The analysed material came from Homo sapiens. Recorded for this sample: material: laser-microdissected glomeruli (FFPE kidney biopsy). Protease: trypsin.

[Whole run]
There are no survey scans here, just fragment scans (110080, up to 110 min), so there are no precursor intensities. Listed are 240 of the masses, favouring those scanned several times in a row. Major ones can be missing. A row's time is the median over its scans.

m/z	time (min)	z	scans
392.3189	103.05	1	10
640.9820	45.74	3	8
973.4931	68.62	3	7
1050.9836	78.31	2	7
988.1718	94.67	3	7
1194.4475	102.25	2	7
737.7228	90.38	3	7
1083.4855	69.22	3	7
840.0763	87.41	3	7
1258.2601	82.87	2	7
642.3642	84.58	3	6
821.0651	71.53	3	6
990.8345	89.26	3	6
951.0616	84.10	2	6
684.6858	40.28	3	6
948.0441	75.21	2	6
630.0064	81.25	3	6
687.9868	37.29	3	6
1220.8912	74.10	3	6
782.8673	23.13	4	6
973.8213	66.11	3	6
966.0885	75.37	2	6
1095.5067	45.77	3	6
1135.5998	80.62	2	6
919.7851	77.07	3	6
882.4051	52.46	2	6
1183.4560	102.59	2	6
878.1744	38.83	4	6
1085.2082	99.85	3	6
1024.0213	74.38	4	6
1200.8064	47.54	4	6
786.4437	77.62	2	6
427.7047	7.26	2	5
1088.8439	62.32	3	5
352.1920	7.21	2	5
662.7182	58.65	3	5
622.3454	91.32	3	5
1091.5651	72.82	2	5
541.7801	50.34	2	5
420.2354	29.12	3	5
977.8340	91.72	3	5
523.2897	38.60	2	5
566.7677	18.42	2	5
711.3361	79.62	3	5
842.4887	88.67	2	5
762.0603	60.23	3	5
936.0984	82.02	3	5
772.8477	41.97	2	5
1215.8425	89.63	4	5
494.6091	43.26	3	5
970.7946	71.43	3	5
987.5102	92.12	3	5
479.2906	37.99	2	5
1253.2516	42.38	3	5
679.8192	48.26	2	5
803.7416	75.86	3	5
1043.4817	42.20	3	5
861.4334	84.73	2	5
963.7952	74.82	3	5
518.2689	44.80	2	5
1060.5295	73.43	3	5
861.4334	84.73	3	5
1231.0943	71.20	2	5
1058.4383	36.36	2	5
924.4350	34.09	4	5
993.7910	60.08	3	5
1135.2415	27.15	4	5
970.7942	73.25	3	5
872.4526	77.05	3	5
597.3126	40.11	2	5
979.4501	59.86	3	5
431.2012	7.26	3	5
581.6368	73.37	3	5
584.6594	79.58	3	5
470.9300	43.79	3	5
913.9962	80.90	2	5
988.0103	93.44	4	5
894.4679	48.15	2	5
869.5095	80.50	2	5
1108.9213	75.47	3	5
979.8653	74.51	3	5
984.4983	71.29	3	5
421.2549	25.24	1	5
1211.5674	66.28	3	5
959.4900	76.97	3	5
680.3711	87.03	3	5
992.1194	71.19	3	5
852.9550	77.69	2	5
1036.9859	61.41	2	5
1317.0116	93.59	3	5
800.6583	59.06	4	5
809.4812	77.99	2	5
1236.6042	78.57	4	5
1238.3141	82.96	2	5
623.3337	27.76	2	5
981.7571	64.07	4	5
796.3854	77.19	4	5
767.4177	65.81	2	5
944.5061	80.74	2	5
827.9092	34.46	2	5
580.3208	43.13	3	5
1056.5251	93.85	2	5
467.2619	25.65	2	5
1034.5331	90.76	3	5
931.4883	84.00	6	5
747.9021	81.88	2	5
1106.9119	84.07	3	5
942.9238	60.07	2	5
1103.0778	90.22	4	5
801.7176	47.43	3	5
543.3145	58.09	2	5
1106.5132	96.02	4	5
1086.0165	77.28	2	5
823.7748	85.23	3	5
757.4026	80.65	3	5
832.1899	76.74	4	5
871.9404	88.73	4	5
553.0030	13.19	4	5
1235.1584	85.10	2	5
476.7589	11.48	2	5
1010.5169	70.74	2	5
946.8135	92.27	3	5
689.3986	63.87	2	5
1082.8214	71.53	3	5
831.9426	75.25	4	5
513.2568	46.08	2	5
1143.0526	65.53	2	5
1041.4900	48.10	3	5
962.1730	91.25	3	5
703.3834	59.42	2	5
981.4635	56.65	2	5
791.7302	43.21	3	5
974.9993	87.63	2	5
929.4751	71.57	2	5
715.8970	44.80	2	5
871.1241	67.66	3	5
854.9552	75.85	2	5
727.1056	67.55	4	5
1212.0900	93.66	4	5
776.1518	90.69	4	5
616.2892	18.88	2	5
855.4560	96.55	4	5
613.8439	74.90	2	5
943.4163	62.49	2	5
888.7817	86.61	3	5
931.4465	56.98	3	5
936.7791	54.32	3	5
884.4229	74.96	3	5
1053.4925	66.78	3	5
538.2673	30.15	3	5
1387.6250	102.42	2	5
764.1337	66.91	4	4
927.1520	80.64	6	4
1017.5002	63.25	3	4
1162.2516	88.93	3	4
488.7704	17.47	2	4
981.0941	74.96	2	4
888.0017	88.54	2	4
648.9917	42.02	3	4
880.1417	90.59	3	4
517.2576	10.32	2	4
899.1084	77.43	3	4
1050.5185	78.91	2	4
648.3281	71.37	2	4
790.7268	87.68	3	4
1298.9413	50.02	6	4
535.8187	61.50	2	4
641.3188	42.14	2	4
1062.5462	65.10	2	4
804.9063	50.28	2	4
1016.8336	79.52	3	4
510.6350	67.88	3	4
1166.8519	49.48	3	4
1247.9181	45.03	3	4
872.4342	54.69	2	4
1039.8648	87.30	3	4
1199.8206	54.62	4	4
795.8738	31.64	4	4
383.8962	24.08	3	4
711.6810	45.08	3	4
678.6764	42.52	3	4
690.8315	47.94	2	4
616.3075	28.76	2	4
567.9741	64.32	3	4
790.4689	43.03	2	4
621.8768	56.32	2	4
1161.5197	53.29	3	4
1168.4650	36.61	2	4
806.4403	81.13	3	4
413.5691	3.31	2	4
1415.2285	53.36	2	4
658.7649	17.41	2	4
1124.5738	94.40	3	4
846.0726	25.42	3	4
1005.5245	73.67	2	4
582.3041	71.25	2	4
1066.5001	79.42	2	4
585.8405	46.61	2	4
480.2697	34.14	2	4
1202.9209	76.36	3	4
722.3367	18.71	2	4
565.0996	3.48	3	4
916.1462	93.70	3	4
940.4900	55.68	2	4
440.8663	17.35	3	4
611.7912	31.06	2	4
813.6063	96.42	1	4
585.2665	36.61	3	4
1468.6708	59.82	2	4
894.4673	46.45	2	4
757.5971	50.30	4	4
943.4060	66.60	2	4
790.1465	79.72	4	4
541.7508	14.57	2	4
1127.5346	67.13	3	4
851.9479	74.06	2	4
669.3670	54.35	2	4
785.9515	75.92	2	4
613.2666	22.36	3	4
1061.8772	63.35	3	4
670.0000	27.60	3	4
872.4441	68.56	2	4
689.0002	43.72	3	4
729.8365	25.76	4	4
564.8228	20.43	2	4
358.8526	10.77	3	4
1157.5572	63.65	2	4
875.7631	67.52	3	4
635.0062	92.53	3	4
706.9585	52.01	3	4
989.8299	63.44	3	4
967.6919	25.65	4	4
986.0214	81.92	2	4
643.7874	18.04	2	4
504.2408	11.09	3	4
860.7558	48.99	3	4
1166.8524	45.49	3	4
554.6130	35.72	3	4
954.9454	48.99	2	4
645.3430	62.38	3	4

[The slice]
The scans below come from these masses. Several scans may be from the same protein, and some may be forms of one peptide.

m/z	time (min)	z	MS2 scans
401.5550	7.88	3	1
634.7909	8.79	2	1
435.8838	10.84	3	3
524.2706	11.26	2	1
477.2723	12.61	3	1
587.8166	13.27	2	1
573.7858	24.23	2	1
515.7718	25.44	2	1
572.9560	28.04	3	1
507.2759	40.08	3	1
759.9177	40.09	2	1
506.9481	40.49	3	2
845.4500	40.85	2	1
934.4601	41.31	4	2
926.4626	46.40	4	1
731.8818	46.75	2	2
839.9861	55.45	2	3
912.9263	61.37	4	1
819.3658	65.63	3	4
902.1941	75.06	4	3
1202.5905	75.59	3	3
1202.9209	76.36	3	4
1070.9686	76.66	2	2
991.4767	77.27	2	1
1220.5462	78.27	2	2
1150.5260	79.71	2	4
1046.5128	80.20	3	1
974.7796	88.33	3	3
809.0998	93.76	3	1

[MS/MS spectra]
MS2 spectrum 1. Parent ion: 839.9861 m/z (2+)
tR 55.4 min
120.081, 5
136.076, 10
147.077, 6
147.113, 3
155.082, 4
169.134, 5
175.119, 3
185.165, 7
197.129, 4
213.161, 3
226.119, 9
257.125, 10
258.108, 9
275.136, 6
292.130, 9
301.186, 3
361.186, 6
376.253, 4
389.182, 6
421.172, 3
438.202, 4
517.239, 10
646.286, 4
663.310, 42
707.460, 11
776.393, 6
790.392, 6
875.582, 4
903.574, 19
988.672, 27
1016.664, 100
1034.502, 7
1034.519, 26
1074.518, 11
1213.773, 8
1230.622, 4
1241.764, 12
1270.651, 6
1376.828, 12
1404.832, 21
ID: RPGIIVAPVLPGAYQQ
Estimated confidence: 90%
Protein: Isoform 2 of Nebulette (NEBL, O76041-2)
Fragment ions:
* 136.076 = imm. Y
* 147.077 = y1
* 155.082 = int(PG)
* 169.134 = int(PV-CO)
* 185.165 = int(IV-CO)
* 197.129 = int(PV)
* 213.161 = int(IV)
* 226.119 = int(PGA)
* 257.125 = y2-H2O
* 258.108 = y2-NH3
* 275.136 = y2
* 292.130 = int(YQ)
* 389.182 = int(PGAY)
* 421.172 = y3-NH3
* 438.202 = y3
* 517.239 = int(PGAYQ)
* 646.286 = y6-NH3
* 663.310 = y6
* 707.460 = b7
* 776.393 = y7
* 875.582 = a9
* 903.574 = b9
* 988.672 = a10
* 1016.664 = b10
* 1213.773 = a13
* 1241.764 = b13
* 1404.832 = b14

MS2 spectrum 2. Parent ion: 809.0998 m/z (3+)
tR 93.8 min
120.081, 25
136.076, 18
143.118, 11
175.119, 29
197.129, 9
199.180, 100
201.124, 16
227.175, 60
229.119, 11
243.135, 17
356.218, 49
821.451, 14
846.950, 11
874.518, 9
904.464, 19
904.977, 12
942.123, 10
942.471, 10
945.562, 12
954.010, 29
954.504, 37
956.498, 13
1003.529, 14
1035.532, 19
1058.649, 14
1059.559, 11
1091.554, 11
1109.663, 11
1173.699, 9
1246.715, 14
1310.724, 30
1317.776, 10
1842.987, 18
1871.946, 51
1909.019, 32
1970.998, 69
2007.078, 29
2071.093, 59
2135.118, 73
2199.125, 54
ID: LLEVVDDM[Oxidation]LAHDIAQLM[Oxidation]VLVR
Estimated confidence: 99%
Protein: EH domain-containing protein 3 (EHD3, Q9NZN3)
Fragment ions:
* 175.119 = y1
* 199.180 = a2
* 201.124 = int(EV-CO)
* 227.175 = b2
* 229.119 = int(EV)
* 243.135 = int(LE)
* 356.218 = b3
* 821.451 = y14^2+
* 874.518 = y7
* 945.562 = y8
* 1035.532 = y18^2+
* 1058.649 = y9
* 1091.554 = y19-NH3^2+
* 1109.663 = y10-CH4SO
* 1310.724 = y11
* 1871.946 = y16
* 1970.998 = y17
* 2135.118 = b19-NH3
* 2199.125 = y19

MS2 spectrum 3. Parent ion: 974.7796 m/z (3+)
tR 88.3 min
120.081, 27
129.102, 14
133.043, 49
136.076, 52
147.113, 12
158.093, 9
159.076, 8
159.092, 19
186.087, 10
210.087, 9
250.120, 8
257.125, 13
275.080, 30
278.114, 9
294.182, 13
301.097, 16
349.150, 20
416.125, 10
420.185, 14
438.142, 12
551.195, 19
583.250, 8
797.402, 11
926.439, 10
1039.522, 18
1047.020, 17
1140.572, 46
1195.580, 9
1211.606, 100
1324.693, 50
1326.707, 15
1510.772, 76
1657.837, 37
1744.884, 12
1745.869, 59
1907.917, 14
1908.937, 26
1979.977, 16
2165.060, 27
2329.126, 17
ID: GTC[Carbamidomethyl]NYYANAYSFWLATIERSEMFK
Estimated confidence: 99%
Protein: Collagen alpha-1(IV) chain (COL4A1, P02462)
Fragment ions:
* 120.081 = imm. F
* 129.102 = y1-H2O
* 133.043 = imm. C(cam)
* 136.076 = imm. Y
* 147.113 = y1
* 158.093 = int(AN-CO)
* 159.076 = b2
* 159.092 = imm. W
* 186.087 = int(AN)
* 250.120 = int(NY-CO)
* 257.125 = int(ANA)
* 275.080 = int(C[Carbamidomethyl]N)
* 278.114 = int(NY)
* 294.182 = y2
* 301.097 = b3-H2O
* 349.150 = int(YAN)
* 416.125 = b4-NH3
* 420.185 = int(YANA)
* 438.142 = int(C[Carbamidomethyl]NY)
* 797.402 = y6
* 926.439 = y7
* 1039.522 = y8
* 1047.020 = y17^2+
* 1140.572 = y9
* 1211.606 = y10
* 1324.693 = y11
* 1510.772 = y12
* 1657.837 = y13
* 1744.884 = y14
* 1907.917 = y15

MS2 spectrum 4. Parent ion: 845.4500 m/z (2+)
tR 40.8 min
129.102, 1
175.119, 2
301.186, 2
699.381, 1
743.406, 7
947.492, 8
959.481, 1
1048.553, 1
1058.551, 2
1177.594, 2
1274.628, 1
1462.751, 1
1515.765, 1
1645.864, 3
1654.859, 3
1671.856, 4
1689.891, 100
ID: GR[Methyl]GFSIVTDTPELQR
Estimated confidence: 85%
Protein: Isoform 2 of Nebulette (NEBL, O76041-2)
Fragment ions:
* 175.119 = y1
* 743.406 = y6
* 947.492 = b9
* 959.481 = y8
* 1048.553 = b10
* 1058.551 = y9
* 1274.628 = b12
* 1462.751 = y13
* 1515.765 = b14
* 1689.891 = parent

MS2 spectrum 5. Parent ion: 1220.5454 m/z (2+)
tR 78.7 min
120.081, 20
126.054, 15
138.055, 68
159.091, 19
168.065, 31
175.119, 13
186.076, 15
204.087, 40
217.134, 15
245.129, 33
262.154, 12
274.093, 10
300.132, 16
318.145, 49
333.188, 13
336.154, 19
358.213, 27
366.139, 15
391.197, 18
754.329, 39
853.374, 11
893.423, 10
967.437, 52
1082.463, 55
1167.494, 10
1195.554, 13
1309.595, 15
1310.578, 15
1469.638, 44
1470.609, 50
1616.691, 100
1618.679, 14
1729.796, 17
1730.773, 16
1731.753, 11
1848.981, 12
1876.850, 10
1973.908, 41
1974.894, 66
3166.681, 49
ID: FSTMPFLFC[Carbamidomethyl]NIN[Deamidated]NVC[Carbamidomethyl]NFASR
Estimated confidence: 98%
Protein: Collagen alpha-1(IV) chain (COL4A1, P02462)
Fragment ions:
* 120.081 = imm. F
* 175.119 = y1
* 245.129 = y2-NH3
* 262.154 = y2
* 318.145 = b3-H2O
* 333.188 = y3
* 336.154 = b3
* 358.213 = int(PFL)
* 754.329 = y6
* 967.437 = y8
* 1082.463 = y9
* 1195.554 = y10
* 1309.595 = y11
* 1469.638 = y12
* 1616.691 = y13
* 1729.796 = y14
* 1876.850 = y15
* 1973.908 = y16

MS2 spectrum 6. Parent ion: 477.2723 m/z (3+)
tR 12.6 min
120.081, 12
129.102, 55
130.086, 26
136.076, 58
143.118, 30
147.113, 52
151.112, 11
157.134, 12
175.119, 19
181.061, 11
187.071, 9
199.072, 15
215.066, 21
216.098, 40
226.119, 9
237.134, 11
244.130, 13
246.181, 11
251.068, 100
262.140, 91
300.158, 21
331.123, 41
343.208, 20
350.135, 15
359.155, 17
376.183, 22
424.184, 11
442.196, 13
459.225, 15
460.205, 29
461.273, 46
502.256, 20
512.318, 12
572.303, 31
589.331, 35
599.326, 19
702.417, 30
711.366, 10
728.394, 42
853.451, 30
ID: LK[Methyl]QQSELQSQVK
Estimated confidence: 80%
Protein: Isoform 2 of Nebulette (NEBL, O76041-2), if the peptide is right
Fragment ions:
* 129.102 = y1-H2O
* 130.086 = y1-NH3
* 147.113 = y1
* 246.181 = y2
* 461.273 = y4
* 512.318 = b4
* 572.303 = y5-NH3
* 589.331 = y5
* 702.417 = y6
* 711.366 = b6-NH3
* 728.394 = b6

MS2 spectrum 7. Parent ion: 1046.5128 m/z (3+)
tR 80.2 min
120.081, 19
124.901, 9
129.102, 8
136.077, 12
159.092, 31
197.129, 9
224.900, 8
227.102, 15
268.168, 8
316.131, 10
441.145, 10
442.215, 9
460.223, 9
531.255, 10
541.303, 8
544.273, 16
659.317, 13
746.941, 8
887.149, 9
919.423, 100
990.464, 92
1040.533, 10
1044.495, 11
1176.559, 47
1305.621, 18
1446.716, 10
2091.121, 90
ID: GFPEISFQPSSAVVVTWESVAPYQGPSRD
Estimated confidence: 90%
Protein: Nidogen-1 (NID1, P14543)
Fragment ions:
* 120.081 = imm. F
* 136.077 = imm. Y
* 159.092 = imm. W
* 227.102 = int(PE)
* 268.168 = int(VAP)
* 316.131 = int(WE)
* 460.223 = y8^2+
* 531.255 = y5
* 544.273 = b5
* 659.317 = y6
* 919.423 = y8
* 990.464 = y9
* 1176.559 = y11
* 1305.621 = y12
* 1446.716 = b14

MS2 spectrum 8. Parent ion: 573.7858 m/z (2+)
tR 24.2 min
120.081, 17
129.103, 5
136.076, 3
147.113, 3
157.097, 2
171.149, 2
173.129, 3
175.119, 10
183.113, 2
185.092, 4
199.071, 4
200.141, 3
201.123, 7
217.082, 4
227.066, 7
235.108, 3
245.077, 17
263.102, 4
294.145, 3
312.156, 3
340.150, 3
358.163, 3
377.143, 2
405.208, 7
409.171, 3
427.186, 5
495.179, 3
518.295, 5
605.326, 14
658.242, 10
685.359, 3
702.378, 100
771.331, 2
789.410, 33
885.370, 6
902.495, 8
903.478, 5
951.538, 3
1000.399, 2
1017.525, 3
ID: EDLSPSITQ[Deamidated]R
Estimated confidence: 98%
Protein: Nidogen-1 (NID1, P14543)
Fragment ions:
* 157.097 = int(SP-CO)
* 173.129 = int(LS-CO)
* 175.119 = y1
* 183.113 = int(LS-H2O)
* 185.092 = int(SP)
* 201.123 = int(LS)
* 217.082 = a2
* 227.066 = b2-H2O
* 245.077 = b2
* 340.150 = b3-H2O
* 358.163 = b3
* 405.208 = y3
* 427.186 = b4-H2O
* 518.295 = y4
* 605.326 = y5
* 702.378 = y6
* 789.410 = y7
* 902.495 = y8
* 1017.525 = y9

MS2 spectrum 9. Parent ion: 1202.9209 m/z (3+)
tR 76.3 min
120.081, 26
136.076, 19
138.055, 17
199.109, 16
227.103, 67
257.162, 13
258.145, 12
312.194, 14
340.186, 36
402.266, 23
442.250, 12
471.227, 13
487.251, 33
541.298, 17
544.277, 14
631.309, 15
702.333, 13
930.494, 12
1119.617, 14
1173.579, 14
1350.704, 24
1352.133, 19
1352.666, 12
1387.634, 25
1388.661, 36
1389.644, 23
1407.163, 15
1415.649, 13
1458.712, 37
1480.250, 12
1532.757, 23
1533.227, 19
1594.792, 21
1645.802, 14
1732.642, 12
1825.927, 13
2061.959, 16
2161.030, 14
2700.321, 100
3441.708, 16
Against scan 7, the neutral mass is about 469.22 Da heavier. Shared peaks include scan 7's b5. Moved by the same mass: that scan's y8 to 1388.661 (y12 here), y11 to 1645.802 (y15 here).
ID: GFPEISFQPSSAVVVTWESVAPYQ[Deamidated]GPSRDPDQK
Estimated confidence: 50%
Protein: Nidogen-1 (NID1, P14543), if the peptide is right
Fragment ions:
* 120.081 = imm. F
* 136.076 = imm. Y
* 257.162 = y2-H2O
* 258.145 = y2-NH3
* 340.186 = int(PEI)
* 487.251 = y4
* 541.298 = int(PSSAVV)
* 544.277 = b5
* 631.309 = b6
* 1388.661 = y12
* 1645.802 = y15
* 2061.959 = y18
* 2161.030 = y19

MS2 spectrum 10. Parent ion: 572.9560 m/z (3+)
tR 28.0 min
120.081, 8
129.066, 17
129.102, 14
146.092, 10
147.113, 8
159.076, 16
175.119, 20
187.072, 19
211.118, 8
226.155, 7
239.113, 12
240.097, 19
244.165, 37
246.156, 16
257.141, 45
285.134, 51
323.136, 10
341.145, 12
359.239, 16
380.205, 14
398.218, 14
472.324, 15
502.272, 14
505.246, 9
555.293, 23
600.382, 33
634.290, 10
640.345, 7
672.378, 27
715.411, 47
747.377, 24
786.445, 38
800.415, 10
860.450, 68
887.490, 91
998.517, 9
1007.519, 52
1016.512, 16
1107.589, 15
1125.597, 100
ID: DALSSVQESQVAQQAR
Estimated confidence: 90%
Protein: Apolipoprotein C-III (APOC3, P02656)
Fragment ions:
* 159.076 = a2
* 175.119 = y1
* 187.072 = b2
* 246.156 = y2
* 502.272 = y4
* 672.378 = y6
* 1016.512 = y9

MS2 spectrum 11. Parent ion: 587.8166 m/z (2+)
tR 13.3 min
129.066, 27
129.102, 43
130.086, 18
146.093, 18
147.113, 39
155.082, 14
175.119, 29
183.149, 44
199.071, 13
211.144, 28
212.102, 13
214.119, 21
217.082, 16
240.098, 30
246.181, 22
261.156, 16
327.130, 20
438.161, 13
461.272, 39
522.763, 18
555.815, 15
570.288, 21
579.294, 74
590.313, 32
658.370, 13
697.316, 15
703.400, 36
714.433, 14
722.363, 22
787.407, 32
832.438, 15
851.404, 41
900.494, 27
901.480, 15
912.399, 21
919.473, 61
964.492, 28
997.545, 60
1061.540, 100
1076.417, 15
ID: LPLEGNTM[Oxidation]RK
Estimated confidence: 99%
Protein: Nidogen-1 (NID1, P14543)
Fragment ions:
* 129.102 = y1-H2O
* 130.086 = y1-NH3
* 147.113 = y1
* 183.149 = a2
* 211.144 = b2
* 522.763 = y9-NH3^2+
* 555.815 = parent-CH4SO^2+
* 722.363 = y6
* 787.407 = y7-CH4SO
* 851.404 = y7
* 900.494 = y8-CH4SO
* 964.492 = y8
* 997.545 = y9-CH4SO
* 1061.540 = y9

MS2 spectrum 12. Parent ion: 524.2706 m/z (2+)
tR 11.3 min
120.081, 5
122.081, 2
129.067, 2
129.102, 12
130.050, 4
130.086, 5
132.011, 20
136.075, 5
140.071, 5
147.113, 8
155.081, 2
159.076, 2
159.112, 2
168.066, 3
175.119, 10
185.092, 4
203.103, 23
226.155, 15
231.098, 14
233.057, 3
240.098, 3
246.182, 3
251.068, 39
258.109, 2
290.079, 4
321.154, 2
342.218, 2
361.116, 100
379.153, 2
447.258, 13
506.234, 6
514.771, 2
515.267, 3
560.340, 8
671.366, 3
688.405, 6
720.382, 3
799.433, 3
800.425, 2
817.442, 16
ID: TQ[Deamidated]EQISNVK
Estimated confidence: 98%
Protein: Isoform 2 of Nebulette (NEBL, O76041-2)
Fragment ions:
* 129.102 = y1-H2O
* 130.086 = y1-NH3
* 147.113 = y1
* 203.103 = a2
* 231.098 = b2
* 246.182 = y2
* 447.258 = y4
* 515.267 = parent-H2O^2+
* 560.340 = y5
* 671.366 = y6-NH3
* 688.405 = y6
* 799.433 = y7-H2O
* 817.442 = y7

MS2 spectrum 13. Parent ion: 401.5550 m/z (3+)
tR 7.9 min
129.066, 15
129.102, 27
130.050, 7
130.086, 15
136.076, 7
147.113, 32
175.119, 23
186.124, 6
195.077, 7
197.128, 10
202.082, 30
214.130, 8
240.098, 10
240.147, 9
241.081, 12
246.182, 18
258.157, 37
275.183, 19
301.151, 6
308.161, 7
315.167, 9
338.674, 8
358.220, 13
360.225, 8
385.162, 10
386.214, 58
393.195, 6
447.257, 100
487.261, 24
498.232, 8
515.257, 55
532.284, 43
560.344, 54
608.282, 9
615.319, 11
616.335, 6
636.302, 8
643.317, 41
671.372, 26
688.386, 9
Compared with scan 12, the neutral mass is about 155.12 Da heavier. Recurring here: that scan's y1, y2, y4 and y5. Shifted by that mass: scan 12's b2 to 386.214 (b3 here).
ID: RTQEQISNVK
Estimated confidence: 99%
Protein: Isoform 2 of Nebulette (NEBL, O76041-2)
Fragment ions:
* 129.102 = y1-H2O
* 130.086 = y1-NH3
* 147.113 = y1
* 202.082 = int(SN)
* 240.147 = b2-H2O
* 246.182 = y2
* 258.157 = b2
* 301.151 = int(SNV)
* 315.167 = int(ISN)
* 358.220 = a3
* 360.225 = y3
* 386.214 = b3
* 447.257 = y4
* 487.261 = a4
* 498.232 = b4-NH3
* 515.257 = b4
* 560.344 = y5
* 615.319 = a5
* 643.317 = b5
* 671.372 = y6-NH3

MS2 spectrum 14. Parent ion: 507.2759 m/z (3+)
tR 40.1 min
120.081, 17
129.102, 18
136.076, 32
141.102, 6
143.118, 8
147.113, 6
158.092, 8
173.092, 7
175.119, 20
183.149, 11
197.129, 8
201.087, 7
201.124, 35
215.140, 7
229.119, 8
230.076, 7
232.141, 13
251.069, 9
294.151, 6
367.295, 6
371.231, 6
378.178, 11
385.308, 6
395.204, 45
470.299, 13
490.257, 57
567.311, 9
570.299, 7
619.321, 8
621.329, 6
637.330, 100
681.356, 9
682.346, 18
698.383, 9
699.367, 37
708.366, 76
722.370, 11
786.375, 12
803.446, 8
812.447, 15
ID: KELVNN[Deamidated]LAEIYGR
Estimated confidence: 70%
Next best: KELVN[Deamidated]NLAEIYGR [30%]
Protein: EH domain-containing protein 3 (EHD3, Q9NZN3)
Fragment ions, taking the likeliest candidate:
* 136.076 = imm. Y
* 158.092 = y1-NH3
* 173.092 = int(AE-CO)
* 175.119 = y1
* 201.087 = int(AE)
* 201.124 = int(N[Deamidated]L-CO)
* 229.119 = int(N[Deamidated]L)
* 230.076 = int(NN[Deamidated])
* 232.141 = y2
* 371.231 = b3
* 378.178 = y3-NH3
* 395.204 = y3
* 470.299 = b4
* 567.311 = b5-NH3
* 619.321 = y5-H2O
* 637.330 = y5
* 681.356 = b6-H2O
* 682.346 = b6-NH3
* 699.367 = b6
* 708.366 = y6
* 803.446 = y7-H2O
* 812.447 = b7

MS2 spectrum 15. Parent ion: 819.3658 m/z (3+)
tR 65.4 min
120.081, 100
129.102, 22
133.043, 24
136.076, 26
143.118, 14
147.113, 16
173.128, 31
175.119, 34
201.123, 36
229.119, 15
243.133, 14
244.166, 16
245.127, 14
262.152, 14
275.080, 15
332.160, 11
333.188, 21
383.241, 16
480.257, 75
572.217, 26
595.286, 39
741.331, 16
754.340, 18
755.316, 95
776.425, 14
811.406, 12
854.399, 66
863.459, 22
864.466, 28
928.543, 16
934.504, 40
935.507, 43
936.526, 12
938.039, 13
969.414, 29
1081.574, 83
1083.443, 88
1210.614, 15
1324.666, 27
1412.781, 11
Against scan 5, the neutral mass is about 16.00 Da heavier. Shared peaks include that scan's y1, y2 and y3.
ID: FSTM[Oxidation]PFLFC[Carbamidomethyl]NINNVC[Carbamidomethyl]N[Deamidated]FASR
Estimated confidence: 65%
Next best: FSTMP[Oxidation]FLFC[Carbamidomethyl]NINNVC[Carbamidomethyl]N[Deamidated]FASR [20%]; FTTM[Oxidation]PFLFC[Carbamidomethyl]NVNDVC[Carbamidomethyl]NFASR [5%]
Protein: Collagen alpha-1(IV) chain (COL4A1, P02462)
Fragment ions, taking the likeliest candidate:
* 120.081 = imm. F
* 133.043 = imm. C(cam)
* 175.119 = y1
* 245.127 = y2-NH3
* 262.152 = y2
* 333.188 = y3
* 480.257 = y4
* 595.286 = y5
* 741.331 = y18^3+
* 755.316 = y6

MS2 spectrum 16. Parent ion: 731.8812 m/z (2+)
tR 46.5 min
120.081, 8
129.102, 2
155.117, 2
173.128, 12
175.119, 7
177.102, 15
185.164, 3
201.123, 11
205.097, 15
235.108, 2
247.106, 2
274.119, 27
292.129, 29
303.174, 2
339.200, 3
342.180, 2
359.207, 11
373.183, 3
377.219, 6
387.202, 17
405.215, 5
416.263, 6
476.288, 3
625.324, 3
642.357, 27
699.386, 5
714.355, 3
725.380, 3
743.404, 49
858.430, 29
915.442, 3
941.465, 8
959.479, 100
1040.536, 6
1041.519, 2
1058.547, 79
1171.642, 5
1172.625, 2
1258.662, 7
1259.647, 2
Relative to scan 4, this peptide measures about 227.14 Da lighter. Shared peaks include scan 4's y1, y6, y8 and y9.
ID: GFSIVTDTPELQR
Estimated confidence: 99%
Protein: Isoform 2 of Nebulette (NEBL, O76041-2)
Fragment ions:
* 120.081 = imm. F
* 173.128 = int(SI-CO)
* 175.119 = y1
* 177.102 = a2
* 201.123 = int(SI)
* 205.097 = b2
* 235.108 = int(FS)
* 274.119 = b3-H2O
* 292.129 = b3
* 303.174 = y2
* 377.219 = a4
* 387.202 = b4-H2O
* 405.215 = b4
* 416.263 = y3
* 625.324 = y5-NH3
* 642.357 = y5
* 743.404 = y6
* 858.430 = y7
* 941.465 = y8-H2O
* 959.479 = y8
* 1040.536 = y9-H2O
* 1041.519 = y9-NH3
* 1058.547 = y9
* 1171.642 = y10
* 1258.662 = y11

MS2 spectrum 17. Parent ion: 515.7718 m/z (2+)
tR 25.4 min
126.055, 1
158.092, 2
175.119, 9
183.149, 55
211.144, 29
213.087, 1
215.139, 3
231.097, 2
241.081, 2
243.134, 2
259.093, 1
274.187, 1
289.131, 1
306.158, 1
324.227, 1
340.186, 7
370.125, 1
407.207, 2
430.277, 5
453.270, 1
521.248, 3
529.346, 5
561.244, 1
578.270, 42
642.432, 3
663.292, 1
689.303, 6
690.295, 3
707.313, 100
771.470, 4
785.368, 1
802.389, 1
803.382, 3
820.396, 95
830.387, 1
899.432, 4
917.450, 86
Against scan 11, this peptide measures about 144.09 Da lighter. Recurring here: that scan's b2. Shifted by that mass: scan 11's y6 to 578.270 (y5 here), y7 to 707.313 (y6 here), y8 to 820.396 (y7 here), y9 to 917.450 (y8 here).
ID: LPLEGNTMR
Estimated confidence: 99%
Protein: Nidogen-1 (NID1, P14543)
Fragment ions:
* 158.092 = y1-NH3
* 175.119 = y1
* 183.149 = a2
* 211.144 = b2
* 215.139 = int(LE-CO)
* 243.134 = int(LE)
* 289.131 = y2-NH3
* 306.158 = y2
* 324.227 = b3
* 340.186 = int(PLE)
* 407.207 = y3
* 453.270 = b4
* 521.248 = y4
* 561.244 = y5-NH3
* 578.270 = y5
* 689.303 = y6-H2O
* 707.313 = y6
* 802.389 = y7-H2O
* 820.396 = y7
* 899.432 = y8-H2O
* 917.450 = y8

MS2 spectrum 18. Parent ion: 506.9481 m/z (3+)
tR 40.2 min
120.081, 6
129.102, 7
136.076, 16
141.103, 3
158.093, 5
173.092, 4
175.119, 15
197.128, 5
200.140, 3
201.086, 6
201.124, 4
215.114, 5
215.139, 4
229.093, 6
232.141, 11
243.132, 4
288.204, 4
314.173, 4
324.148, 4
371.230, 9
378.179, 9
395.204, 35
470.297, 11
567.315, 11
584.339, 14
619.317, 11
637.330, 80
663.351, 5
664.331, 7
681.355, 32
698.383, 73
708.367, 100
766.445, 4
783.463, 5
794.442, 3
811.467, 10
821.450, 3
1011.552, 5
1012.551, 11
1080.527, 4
ID: KELVNNLAEIYGR
Estimated confidence: 99%
Protein: EH domain-containing protein 3 (EHD3, Q9NZN3)
Fragment ions:
* 136.076 = imm. Y
* 158.093 = y1-NH3
* 173.092 = int(AE-CO)
* 175.119 = y1
* 201.086 = int(AE)
* 215.114 = y2-NH3
* 215.139 = int(EL-CO)
* 229.093 = int(NN)
* 232.141 = y2
* 243.132 = int(EL)
* 314.173 = int(LAE)
* 371.230 = b3
* 378.179 = y3-NH3
* 395.204 = y3
* 470.297 = b4
* 567.315 = b5-NH3
* 584.339 = b5
* 619.317 = y5-H2O
* 637.330 = y5
* 681.355 = b6-NH3
* 698.383 = b6
* 708.367 = y6
* 794.442 = b7-NH3
* 811.467 = b7
* 821.450 = y7
* 1011.552 = b9

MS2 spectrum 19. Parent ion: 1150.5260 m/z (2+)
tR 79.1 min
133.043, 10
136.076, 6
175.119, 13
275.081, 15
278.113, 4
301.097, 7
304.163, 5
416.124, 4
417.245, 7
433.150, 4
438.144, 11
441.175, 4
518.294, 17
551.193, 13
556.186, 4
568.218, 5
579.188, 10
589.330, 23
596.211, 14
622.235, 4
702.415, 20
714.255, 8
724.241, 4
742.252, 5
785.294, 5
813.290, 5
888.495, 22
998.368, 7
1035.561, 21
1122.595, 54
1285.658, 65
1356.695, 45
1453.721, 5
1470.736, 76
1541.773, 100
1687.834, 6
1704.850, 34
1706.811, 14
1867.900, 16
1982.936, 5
Compared with scan 3, the neutral mass is about 622.28 Da lighter. Shifted by that mass: that scan's y6 to 175.119 (y1 here), y7 to 304.163 (y2 here), y8 to 417.245 (y3 here), y9 to 518.294 (y4 here), y10 to 589.330 (y5 here).
ID: GTC[Carbamidomethyl]NYYANAYSFWLATIER
Estimated confidence: 99%
Protein: Collagen alpha-1(IV) chain (COL4A1, P02462)
Fragment ions:
* 133.043 = imm. C(cam)
* 136.076 = imm. Y
* 175.119 = y1
* 275.081 = int(C[Carbamidomethyl]N)
* 278.113 = int(NY)
* 301.097 = b3-H2O
* 304.163 = y2
* 416.124 = b4-NH3
* 417.245 = y3
* 433.150 = b4
* 438.144 = int(C[Carbamidomethyl]NY)
* 441.175 = int(NYY)
* 518.294 = y4
* 568.218 = a5
* 579.188 = b5-NH3
* 589.330 = y5
* 596.211 = b5
* 702.415 = y6
* 742.252 = b6-NH3
* 813.290 = b7-NH3
* 888.495 = y7
* 998.368 = b9-NH3
* 1035.561 = y8
* 1122.595 = y9
* 1285.658 = y10
* 1356.695 = y11
* 1453.721 = y12-NH3
* 1470.736 = y12
* 1541.773 = y13
* 1704.850 = y14
* 1867.900 = y15

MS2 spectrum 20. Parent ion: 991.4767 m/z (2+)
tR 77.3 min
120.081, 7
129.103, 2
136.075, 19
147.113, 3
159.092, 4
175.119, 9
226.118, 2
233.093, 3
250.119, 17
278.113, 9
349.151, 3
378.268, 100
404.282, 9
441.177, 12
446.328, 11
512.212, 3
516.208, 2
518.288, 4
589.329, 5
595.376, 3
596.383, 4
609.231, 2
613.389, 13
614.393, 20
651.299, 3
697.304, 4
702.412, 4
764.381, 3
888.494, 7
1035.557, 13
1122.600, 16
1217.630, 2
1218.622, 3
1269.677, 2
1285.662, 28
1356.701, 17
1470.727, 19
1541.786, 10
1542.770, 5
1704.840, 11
Against scan 19, this peptide measures about 318.10 Da lighter. Recurring here: that scan's y7, y8, y9, y10, y11, y12, y13 and y14. Moved by the same mass: scan 19's b5 to 278.113 (b2 here).
ID: NYYANAYSFWLATIER
Estimated confidence: 99%
Protein: Collagen alpha-1(IV) chain (COL4A1, P02462)
Fragment ions:
* 120.081 = imm. F
* 136.075 = imm. Y
* 159.092 = imm. W
* 175.119 = y1
* 250.119 = a2
* 278.113 = b2
* 349.151 = int(YAN)
* 441.177 = b3
* 512.212 = b4
* 518.288 = y4
* 589.329 = y5
* 609.231 = b5-NH3
* 697.304 = b6
* 702.412 = y6
* 888.494 = y7
* 1035.557 = y8
* 1122.600 = y9
* 1285.662 = y10
* 1356.701 = y11
* 1470.727 = y12
* 1541.786 = y13
* 1704.840 = y14

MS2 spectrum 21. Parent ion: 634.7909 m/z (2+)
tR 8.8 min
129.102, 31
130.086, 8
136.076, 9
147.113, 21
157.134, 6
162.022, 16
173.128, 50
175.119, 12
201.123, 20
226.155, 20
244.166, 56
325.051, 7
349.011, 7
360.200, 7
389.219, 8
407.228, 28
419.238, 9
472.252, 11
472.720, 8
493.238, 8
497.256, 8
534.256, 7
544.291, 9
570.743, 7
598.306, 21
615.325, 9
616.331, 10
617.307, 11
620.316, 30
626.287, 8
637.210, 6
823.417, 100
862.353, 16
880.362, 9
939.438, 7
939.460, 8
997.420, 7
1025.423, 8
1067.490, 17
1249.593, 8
ID: KPYC[Trioxidation]NAHYPK
Estimated confidence: 90%
Protein: Isoform 2 of Nebulette (NEBL, O76041-2) (or a close relative)
Fragment ions:
* 129.102 = y1-H2O
* 130.086 = y1-NH3
* 136.076 = imm. Y
* 147.113 = y1
* 226.155 = b2
* 244.166 = y2
* 389.219 = b3
* 407.228 = y3
* 544.291 = y4
* 570.743 = y9^2+
* 615.325 = y5
* 862.353 = b7
* 880.362 = y7
* 997.420 = a8
* 1025.423 = b8

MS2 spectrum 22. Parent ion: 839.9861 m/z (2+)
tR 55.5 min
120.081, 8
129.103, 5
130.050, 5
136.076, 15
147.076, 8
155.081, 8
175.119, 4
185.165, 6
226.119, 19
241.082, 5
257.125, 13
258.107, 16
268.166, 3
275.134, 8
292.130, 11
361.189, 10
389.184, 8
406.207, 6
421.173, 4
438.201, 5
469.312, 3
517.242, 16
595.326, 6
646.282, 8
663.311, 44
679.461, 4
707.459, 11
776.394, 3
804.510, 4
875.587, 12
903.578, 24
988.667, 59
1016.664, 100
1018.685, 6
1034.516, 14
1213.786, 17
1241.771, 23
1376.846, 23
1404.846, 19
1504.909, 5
Same precursor as scan 1 and at about the same time. Shared peaks include that scan's b10, b13, b14, y1, y2, y3, y6 and y7.
ID: RPGIIVAPVLPGAYQQ
Estimated confidence: 90%
Protein: Isoform 2 of Nebulette (NEBL, O76041-2)
Fragment ions:
* 130.050 = y1-NH3
* 136.076 = imm. Y
* 147.076 = y1
* 155.081 = int(PG)
* 226.119 = int(PGA)
* 257.125 = y2-H2O
* 258.107 = y2-NH3
* 268.166 = int(PGI)
* 275.134 = y2
* 292.130 = int(YQ)
* 389.184 = int(PGAY)
* 421.173 = y3-NH3
* 438.201 = y3
* 517.242 = int(PGAYQ)
* 646.282 = y6-NH3
* 663.311 = y6
* 679.461 = a7
* 707.459 = b7
* 776.394 = y7
* 804.510 = b8
* 875.587 = a9
* 903.578 = b9
* 988.667 = a10
* 1016.664 = b10
* 1213.786 = a13
* 1241.771 = b13
* 1376.846 = a14
* 1404.846 = b14

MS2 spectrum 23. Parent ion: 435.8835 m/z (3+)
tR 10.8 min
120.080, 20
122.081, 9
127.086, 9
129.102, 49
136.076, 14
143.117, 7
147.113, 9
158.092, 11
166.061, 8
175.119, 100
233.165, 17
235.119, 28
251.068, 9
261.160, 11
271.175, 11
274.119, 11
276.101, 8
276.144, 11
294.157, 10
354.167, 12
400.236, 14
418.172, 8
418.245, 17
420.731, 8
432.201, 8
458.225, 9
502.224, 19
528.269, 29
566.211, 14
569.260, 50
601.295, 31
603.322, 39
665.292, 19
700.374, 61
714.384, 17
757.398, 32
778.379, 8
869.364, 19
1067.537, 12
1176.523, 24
ID: GVHPHIVEM[Oxidation]DR
Estimated confidence: 99%
Protein: Isoform 2 of Nebulette (NEBL, O76041-2) (or a close relative)
Fragment ions:
* 129.102 = a2
* 158.092 = y1-NH3
* 175.119 = y1
* 276.144 = b3-H2O
* 294.157 = b3
* 458.225 = y7^2+
* 502.224 = y4-CH4SO
* 528.269 = b5
* 601.295 = y5-CH4SO
* 665.292 = y5
* 714.384 = y6-CH4SO
* 778.379 = y6

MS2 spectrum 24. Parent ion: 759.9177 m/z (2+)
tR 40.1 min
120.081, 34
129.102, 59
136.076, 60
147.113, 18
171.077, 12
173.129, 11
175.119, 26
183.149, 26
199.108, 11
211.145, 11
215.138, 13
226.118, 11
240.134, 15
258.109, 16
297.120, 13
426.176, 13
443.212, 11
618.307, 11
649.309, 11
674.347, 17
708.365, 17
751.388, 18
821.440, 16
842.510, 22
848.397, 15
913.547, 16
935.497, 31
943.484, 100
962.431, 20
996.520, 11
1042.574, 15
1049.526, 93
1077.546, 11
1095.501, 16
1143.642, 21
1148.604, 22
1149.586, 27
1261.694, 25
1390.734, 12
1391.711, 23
The same neutral mass as scan 18, in a different charge state and at about the same time. Recurring here: scan 18's y1, y6 and y7.
ID: KELVNNLAEIYGR
Estimated confidence: 99%
Protein: EH domain-containing protein 3 (EHD3, Q9NZN3)
Fragment ions:
* 136.076 = imm. Y
* 175.119 = y1
* 240.134 = b2-H2O
* 708.365 = y6
* 821.440 = y7
* 935.497 = y8
* 1049.526 = y9
* 1148.604 = y10
* 1261.694 = y11
* 1390.734 = y12

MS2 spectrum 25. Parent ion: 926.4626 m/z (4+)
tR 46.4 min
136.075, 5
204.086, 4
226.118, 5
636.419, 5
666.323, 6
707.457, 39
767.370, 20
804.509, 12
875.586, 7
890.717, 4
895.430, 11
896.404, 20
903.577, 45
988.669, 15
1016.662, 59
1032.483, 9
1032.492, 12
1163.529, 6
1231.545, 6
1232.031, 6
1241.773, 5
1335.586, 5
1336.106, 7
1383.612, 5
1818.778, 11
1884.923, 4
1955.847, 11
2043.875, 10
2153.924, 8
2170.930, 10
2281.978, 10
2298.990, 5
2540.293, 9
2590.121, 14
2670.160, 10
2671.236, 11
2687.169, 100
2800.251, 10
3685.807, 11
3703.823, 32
Compared with scan 1, the neutral mass is about 2023.86 Da heavier. Recurring here: that scan's b7, b9, b10 and b13. Shifted by that mass: scan 1's y1 to 2170.930 (y19 here), y2 to 2298.990 (y20 here), y6 to 2687.169 (y24 here), y7 to 2800.251 (y25 here).
ID: RPGIIVAPVLPGAYQQSHSQGYGYMHQTSVSSMR
Estimated confidence: 99%
Protein: Isoform 2 of Nebulette (NEBL, O76041-2)
Fragment ions:
* 136.075 = imm. Y
* 226.118 = int(PGA)
* 636.419 = b6
* 666.323 = y6
* 707.457 = b7
* 767.370 = y7
* 804.509 = b8
* 875.586 = a9
* 895.430 = y8
* 903.577 = b9
* 988.669 = a10
* 1016.662 = b10
* 1032.492 = y9
* 1163.529 = y10
* 1241.773 = b13
* 1335.586 = y24-NH3^2+
* 1383.612 = y12
* 1818.778 = y16
* 1955.847 = y17
* 2153.924 = y19-NH3
* 2170.930 = y19
* 2281.978 = y20-NH3
* 2298.990 = y20
* 2540.293 = b24
* 2590.121 = y23
* 2670.160 = y24-NH3
* 2687.169 = y24
* 2800.251 = y25

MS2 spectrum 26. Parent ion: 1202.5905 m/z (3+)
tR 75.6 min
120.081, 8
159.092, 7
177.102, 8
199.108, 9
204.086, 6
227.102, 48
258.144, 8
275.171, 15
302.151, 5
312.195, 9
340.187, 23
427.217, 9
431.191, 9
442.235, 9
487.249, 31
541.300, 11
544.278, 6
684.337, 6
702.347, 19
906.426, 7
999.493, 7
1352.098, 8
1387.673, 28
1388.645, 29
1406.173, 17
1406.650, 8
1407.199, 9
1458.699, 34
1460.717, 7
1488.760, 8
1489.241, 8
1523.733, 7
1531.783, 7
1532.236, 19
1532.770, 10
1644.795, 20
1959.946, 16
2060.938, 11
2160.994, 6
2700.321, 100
Against scan 7, the neutral mass is about 468.23 Da heavier. Shared peaks include scan 7's b5. Moved by the same mass: scan 7's y5 to 999.493 (y9 here), y8 to 1387.673 (y12 here), y9 to 1458.699 (y13 here), y11 to 1644.795 (y15 here).
ID: GFPEISFQPSSAVVVTWESVAPYQGPSRDPDQK
Estimated confidence: 90%
Protein: Nidogen-1 (NID1, P14543)
Fragment ions:
* 120.081 = imm. F
* 159.092 = imm. W
* 177.102 = a2
* 199.108 = int(PE-CO)
* 227.102 = int(PE)
* 258.144 = y2-NH3
* 275.171 = y2
* 302.151 = b3
* 340.187 = int(PEI)
* 427.217 = int(PEIS)
* 431.191 = b4
* 487.249 = y4
* 541.300 = int(PSSAVV)
* 544.278 = b5
* 702.347 = int(PEISFQ)
* 906.426 = b8
* 999.493 = y9
* 1387.673 = y12
* 1406.173 = y26-NH3^2+
* 1458.699 = y13
* 1644.795 = y15
* 1959.946 = y17
* 2060.938 = y18
* 2700.321 = y25

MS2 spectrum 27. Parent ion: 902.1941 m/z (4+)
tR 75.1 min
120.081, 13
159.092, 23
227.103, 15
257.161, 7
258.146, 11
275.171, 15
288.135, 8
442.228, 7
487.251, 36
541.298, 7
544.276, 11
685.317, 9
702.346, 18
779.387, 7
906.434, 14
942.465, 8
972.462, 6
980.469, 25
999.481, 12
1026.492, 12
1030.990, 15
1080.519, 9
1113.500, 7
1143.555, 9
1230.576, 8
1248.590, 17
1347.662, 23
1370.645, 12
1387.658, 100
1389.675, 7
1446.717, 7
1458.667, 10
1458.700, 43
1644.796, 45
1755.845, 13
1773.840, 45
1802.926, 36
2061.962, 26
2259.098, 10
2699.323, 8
The same neutral mass as scan 26, in a different charge state. The peaks in common include scan 26's b5, b8, y2, y4, y9, y12, y13 and y15.
ID: GFPEISFQPSSAVVVTWESVAPYQGPSRDPDQK
Estimated confidence: 99%
Protein: Nidogen-1 (NID1, P14543)
Fragment ions:
* 120.081 = imm. F
* 159.092 = imm. W
* 227.103 = int(PE)
* 257.161 = y2-H2O
* 258.146 = y2-NH3
* 275.171 = y2
* 288.135 = int(TW)
* 442.228 = int(PSSAV)
* 487.251 = y4
* 541.298 = int(PSSAVV)
* 544.276 = b5
* 702.346 = int(PEISFQ)
* 779.387 = y14^2+
* 906.434 = b8
* 942.465 = y8
* 980.469 = y17^2+
* 999.481 = y9
* 1030.990 = y18^2+
* 1080.519 = y19^2+
* 1230.576 = b12-H2O
* 1248.590 = b12
* 1347.662 = b13
* 1370.645 = y12-NH3
* 1387.658 = y12
* 1446.717 = b14
* 1458.700 = y13
* 1644.796 = y15
* 1755.845 = y16-H2O
* 1773.840 = y16
* 2259.098 = y20

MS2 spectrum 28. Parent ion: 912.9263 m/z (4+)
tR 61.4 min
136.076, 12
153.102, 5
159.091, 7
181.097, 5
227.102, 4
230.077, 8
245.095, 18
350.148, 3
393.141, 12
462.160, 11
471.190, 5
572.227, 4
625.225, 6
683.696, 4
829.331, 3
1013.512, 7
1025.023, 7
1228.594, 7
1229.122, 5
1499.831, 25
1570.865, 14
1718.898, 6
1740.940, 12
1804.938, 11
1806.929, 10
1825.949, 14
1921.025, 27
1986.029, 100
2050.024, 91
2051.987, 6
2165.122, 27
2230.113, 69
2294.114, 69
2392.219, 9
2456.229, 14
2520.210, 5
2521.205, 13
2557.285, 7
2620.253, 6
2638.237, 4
ID: not identified

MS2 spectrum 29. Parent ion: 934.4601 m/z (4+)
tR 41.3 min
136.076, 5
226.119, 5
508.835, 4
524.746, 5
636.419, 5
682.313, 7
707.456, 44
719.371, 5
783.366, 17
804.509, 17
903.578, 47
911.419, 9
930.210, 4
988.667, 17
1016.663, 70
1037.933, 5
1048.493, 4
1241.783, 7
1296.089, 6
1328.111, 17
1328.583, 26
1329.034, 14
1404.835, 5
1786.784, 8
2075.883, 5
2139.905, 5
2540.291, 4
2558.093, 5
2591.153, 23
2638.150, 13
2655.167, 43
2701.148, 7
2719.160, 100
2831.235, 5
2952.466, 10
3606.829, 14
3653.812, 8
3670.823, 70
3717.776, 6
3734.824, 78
Relative to scan 25, this peptide measures about 31.99 Da heavier. Shared peaks include that scan's b6, b7, b8, b9, b10, b13 and b24. Shifted by that mass: scan 25's y24 to 2719.160.
ID: RPGIIVAPVLPGAYQQSHSQGYGYM[Oxidation]HQTSVSSM[Oxidation]R
Estimated confidence: 90%
Protein: Isoform 2 of Nebulette (NEBL, O76041-2)
Fragment ions:
* 136.076 = imm. Y
* 226.119 = int(PGA)
* 508.835 = b10^2+
* 524.746 = y9^2+
* 636.419 = b6
* 682.313 = y6
* 707.456 = b7
* 719.371 = y7-CH4SO
* 783.366 = y7
* 804.509 = b8
* 903.578 = b9
* 911.419 = y8
* 930.210 = parent-NH3^4+
* 988.667 = a10
* 1016.663 = b10
* 1037.933 = y18^2+
* 1048.493 = y9
* 1241.783 = b13
* 1404.835 = b14
* 1786.784 = y16-CH4SO
* 2540.291 = b24
* 2655.167 = y24-CH4SO
* 2701.148 = y24-H2O
* 2719.160 = y24
* 2952.466 = b27
* 3734.824 = parent

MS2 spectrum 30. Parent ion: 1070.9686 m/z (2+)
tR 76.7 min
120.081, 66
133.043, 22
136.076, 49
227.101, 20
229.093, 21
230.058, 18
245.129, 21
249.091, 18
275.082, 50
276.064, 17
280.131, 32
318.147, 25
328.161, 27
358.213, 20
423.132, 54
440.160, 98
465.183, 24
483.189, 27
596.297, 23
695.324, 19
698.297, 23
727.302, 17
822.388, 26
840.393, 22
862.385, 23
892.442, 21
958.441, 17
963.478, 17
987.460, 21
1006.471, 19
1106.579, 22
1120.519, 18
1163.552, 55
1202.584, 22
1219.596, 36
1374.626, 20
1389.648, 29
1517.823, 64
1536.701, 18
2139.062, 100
ID: FSTM[Oxidation]PFLFC[Carbamidomethyl]NINNVC[Carbamidomethyl]NF
Estimated confidence: 90%
Protein: Collagen alpha-1(IV) chain (COL4A1, P02462)
Fragment ions:
* 120.081 = imm. F
* 133.043 = imm. C(cam)
* 280.131 = y2
* 318.147 = b3-H2O
* 328.161 = int(NNV)
* 358.213 = int(PFL)
* 423.132 = y3-NH3
* 440.160 = y3
* 465.183 = b4-H2O
* 483.189 = b4
* 727.302 = b6
* 822.388 = b7-H2O
* 840.393 = b7
* 987.460 = b8
* 1374.626 = b11

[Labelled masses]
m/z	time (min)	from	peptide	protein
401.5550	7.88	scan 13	RTQEQISNVK	NEBL
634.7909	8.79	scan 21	KPYC[Trioxidation]NAHYPK	NEBL (or a close relative)
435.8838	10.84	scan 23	GVHPHIVEM[Oxidation]DR	NEBL (or a close relative)
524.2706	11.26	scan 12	TQ[Deamidated]EQISNVK	NEBL
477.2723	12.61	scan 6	LK[Methyl]QQSELQSQVK (uncertain)	NEBL, if the peptide is right
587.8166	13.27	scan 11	LPLEGNTM[Oxidation]RK	NID1
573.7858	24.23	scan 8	EDLSPSITQ[Deamidated]R	NID1
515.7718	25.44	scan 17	LPLEGNTMR	NID1
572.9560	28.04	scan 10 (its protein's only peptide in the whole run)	DALSSVQESQVAQQAR	APOC3 (rests on one peptide)
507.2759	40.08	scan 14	KELVNN[Deamidated]LAEIYGR (site uncertain)	EHD3
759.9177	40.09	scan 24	KELVNNLAEIYGR	EHD3
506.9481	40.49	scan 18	KELVNNLAEIYGR	EHD3
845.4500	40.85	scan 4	GR[Methyl]GFSIVTDTPELQR	NEBL
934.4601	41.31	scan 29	RPGIIVAPVLPGAYQQSHSQGYGYM[Oxidation]HQTSVSSM[Oxidation]R	NEBL
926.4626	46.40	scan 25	RPGIIVAPVLPGAYQQSHSQGYGYMHQTSVSSMR	NEBL
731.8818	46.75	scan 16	GFSIVTDTPELQR	NEBL
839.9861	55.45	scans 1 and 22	RPGIIVAPVLPGAYQQ	NEBL
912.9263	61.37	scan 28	no label	-
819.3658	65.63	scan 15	FSTM[Oxidation]PFLFC[Carbamidomethyl]NINNVC[Carbamidomethyl]N[Deamidated]FASR (modification uncertain)	COL4A1
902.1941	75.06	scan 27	GFPEISFQPSSAVVVTWESVAPYQGPSRDPDQK	NID1
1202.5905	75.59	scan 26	GFPEISFQPSSAVVVTWESVAPYQGPSRDPDQK	NID1
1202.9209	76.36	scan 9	GFPEISFQPSSAVVVTWESVAPYQ[Deamidated]GPSRDPDQK (uncertain)	NID1, if the peptide is right
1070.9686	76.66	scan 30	FSTM[Oxidation]PFLFC[Carbamidomethyl]NINNVC[Carbamidomethyl]NF	COL4A1
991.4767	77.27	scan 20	NYYANAYSFWLATIER	COL4A1
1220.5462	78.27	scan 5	FSTMPFLFC[Carbamidomethyl]NIN[Deamidated]NVC[Carbamidomethyl]NFASR	COL4A1
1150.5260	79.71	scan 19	GTC[Carbamidomethyl]NYYANAYSFWLATIER	COL4A1
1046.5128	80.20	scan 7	GFPEISFQPSSAVVVTWESVAPYQGPSRD	NID1
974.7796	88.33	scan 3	GTC[Carbamidomethyl]NYYANAYSFWLATIERSEMFK	COL4A1
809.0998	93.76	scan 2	LLEVVDDM[Oxidation]LAHDIAQLM[Oxidation]VLVR	EHD3

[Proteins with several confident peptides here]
- Scans 1, 4, 12, 13, 16, 21, 22, 23, 25 and 29: 8 peptides of Isoform 2 of Nebulette (NEBL, O76041-2). These scans cover residues 50-59, 95-109, 112-121 and 160-204 of its 270 residues. 2 of the peptides could also come from a close relative. Scan 6 may belong here too.
- Scans 2, 14, 18 and 24: 2 peptides of EH domain-containing protein 3 (EHD3, Q9NZN3). These scans cover residues 329-341 and 378-398 of its 535 residues.
- Scans 3, 5, 15, 19, 20 and 30: 5 peptides of Collagen alpha-1(IV) chain (COL4A1, P02462). These scans cover residues 1497-1516 and 1620-1643 of its 1669 residues.
- Scans 7, 8, 11, 17, 26 and 27: 5 peptides of Nidogen-1 (NID1, P14543). These scans cover residues 124-133, 141-173 and 957-966 of its 1247 residues. Scan 9 may belong here too.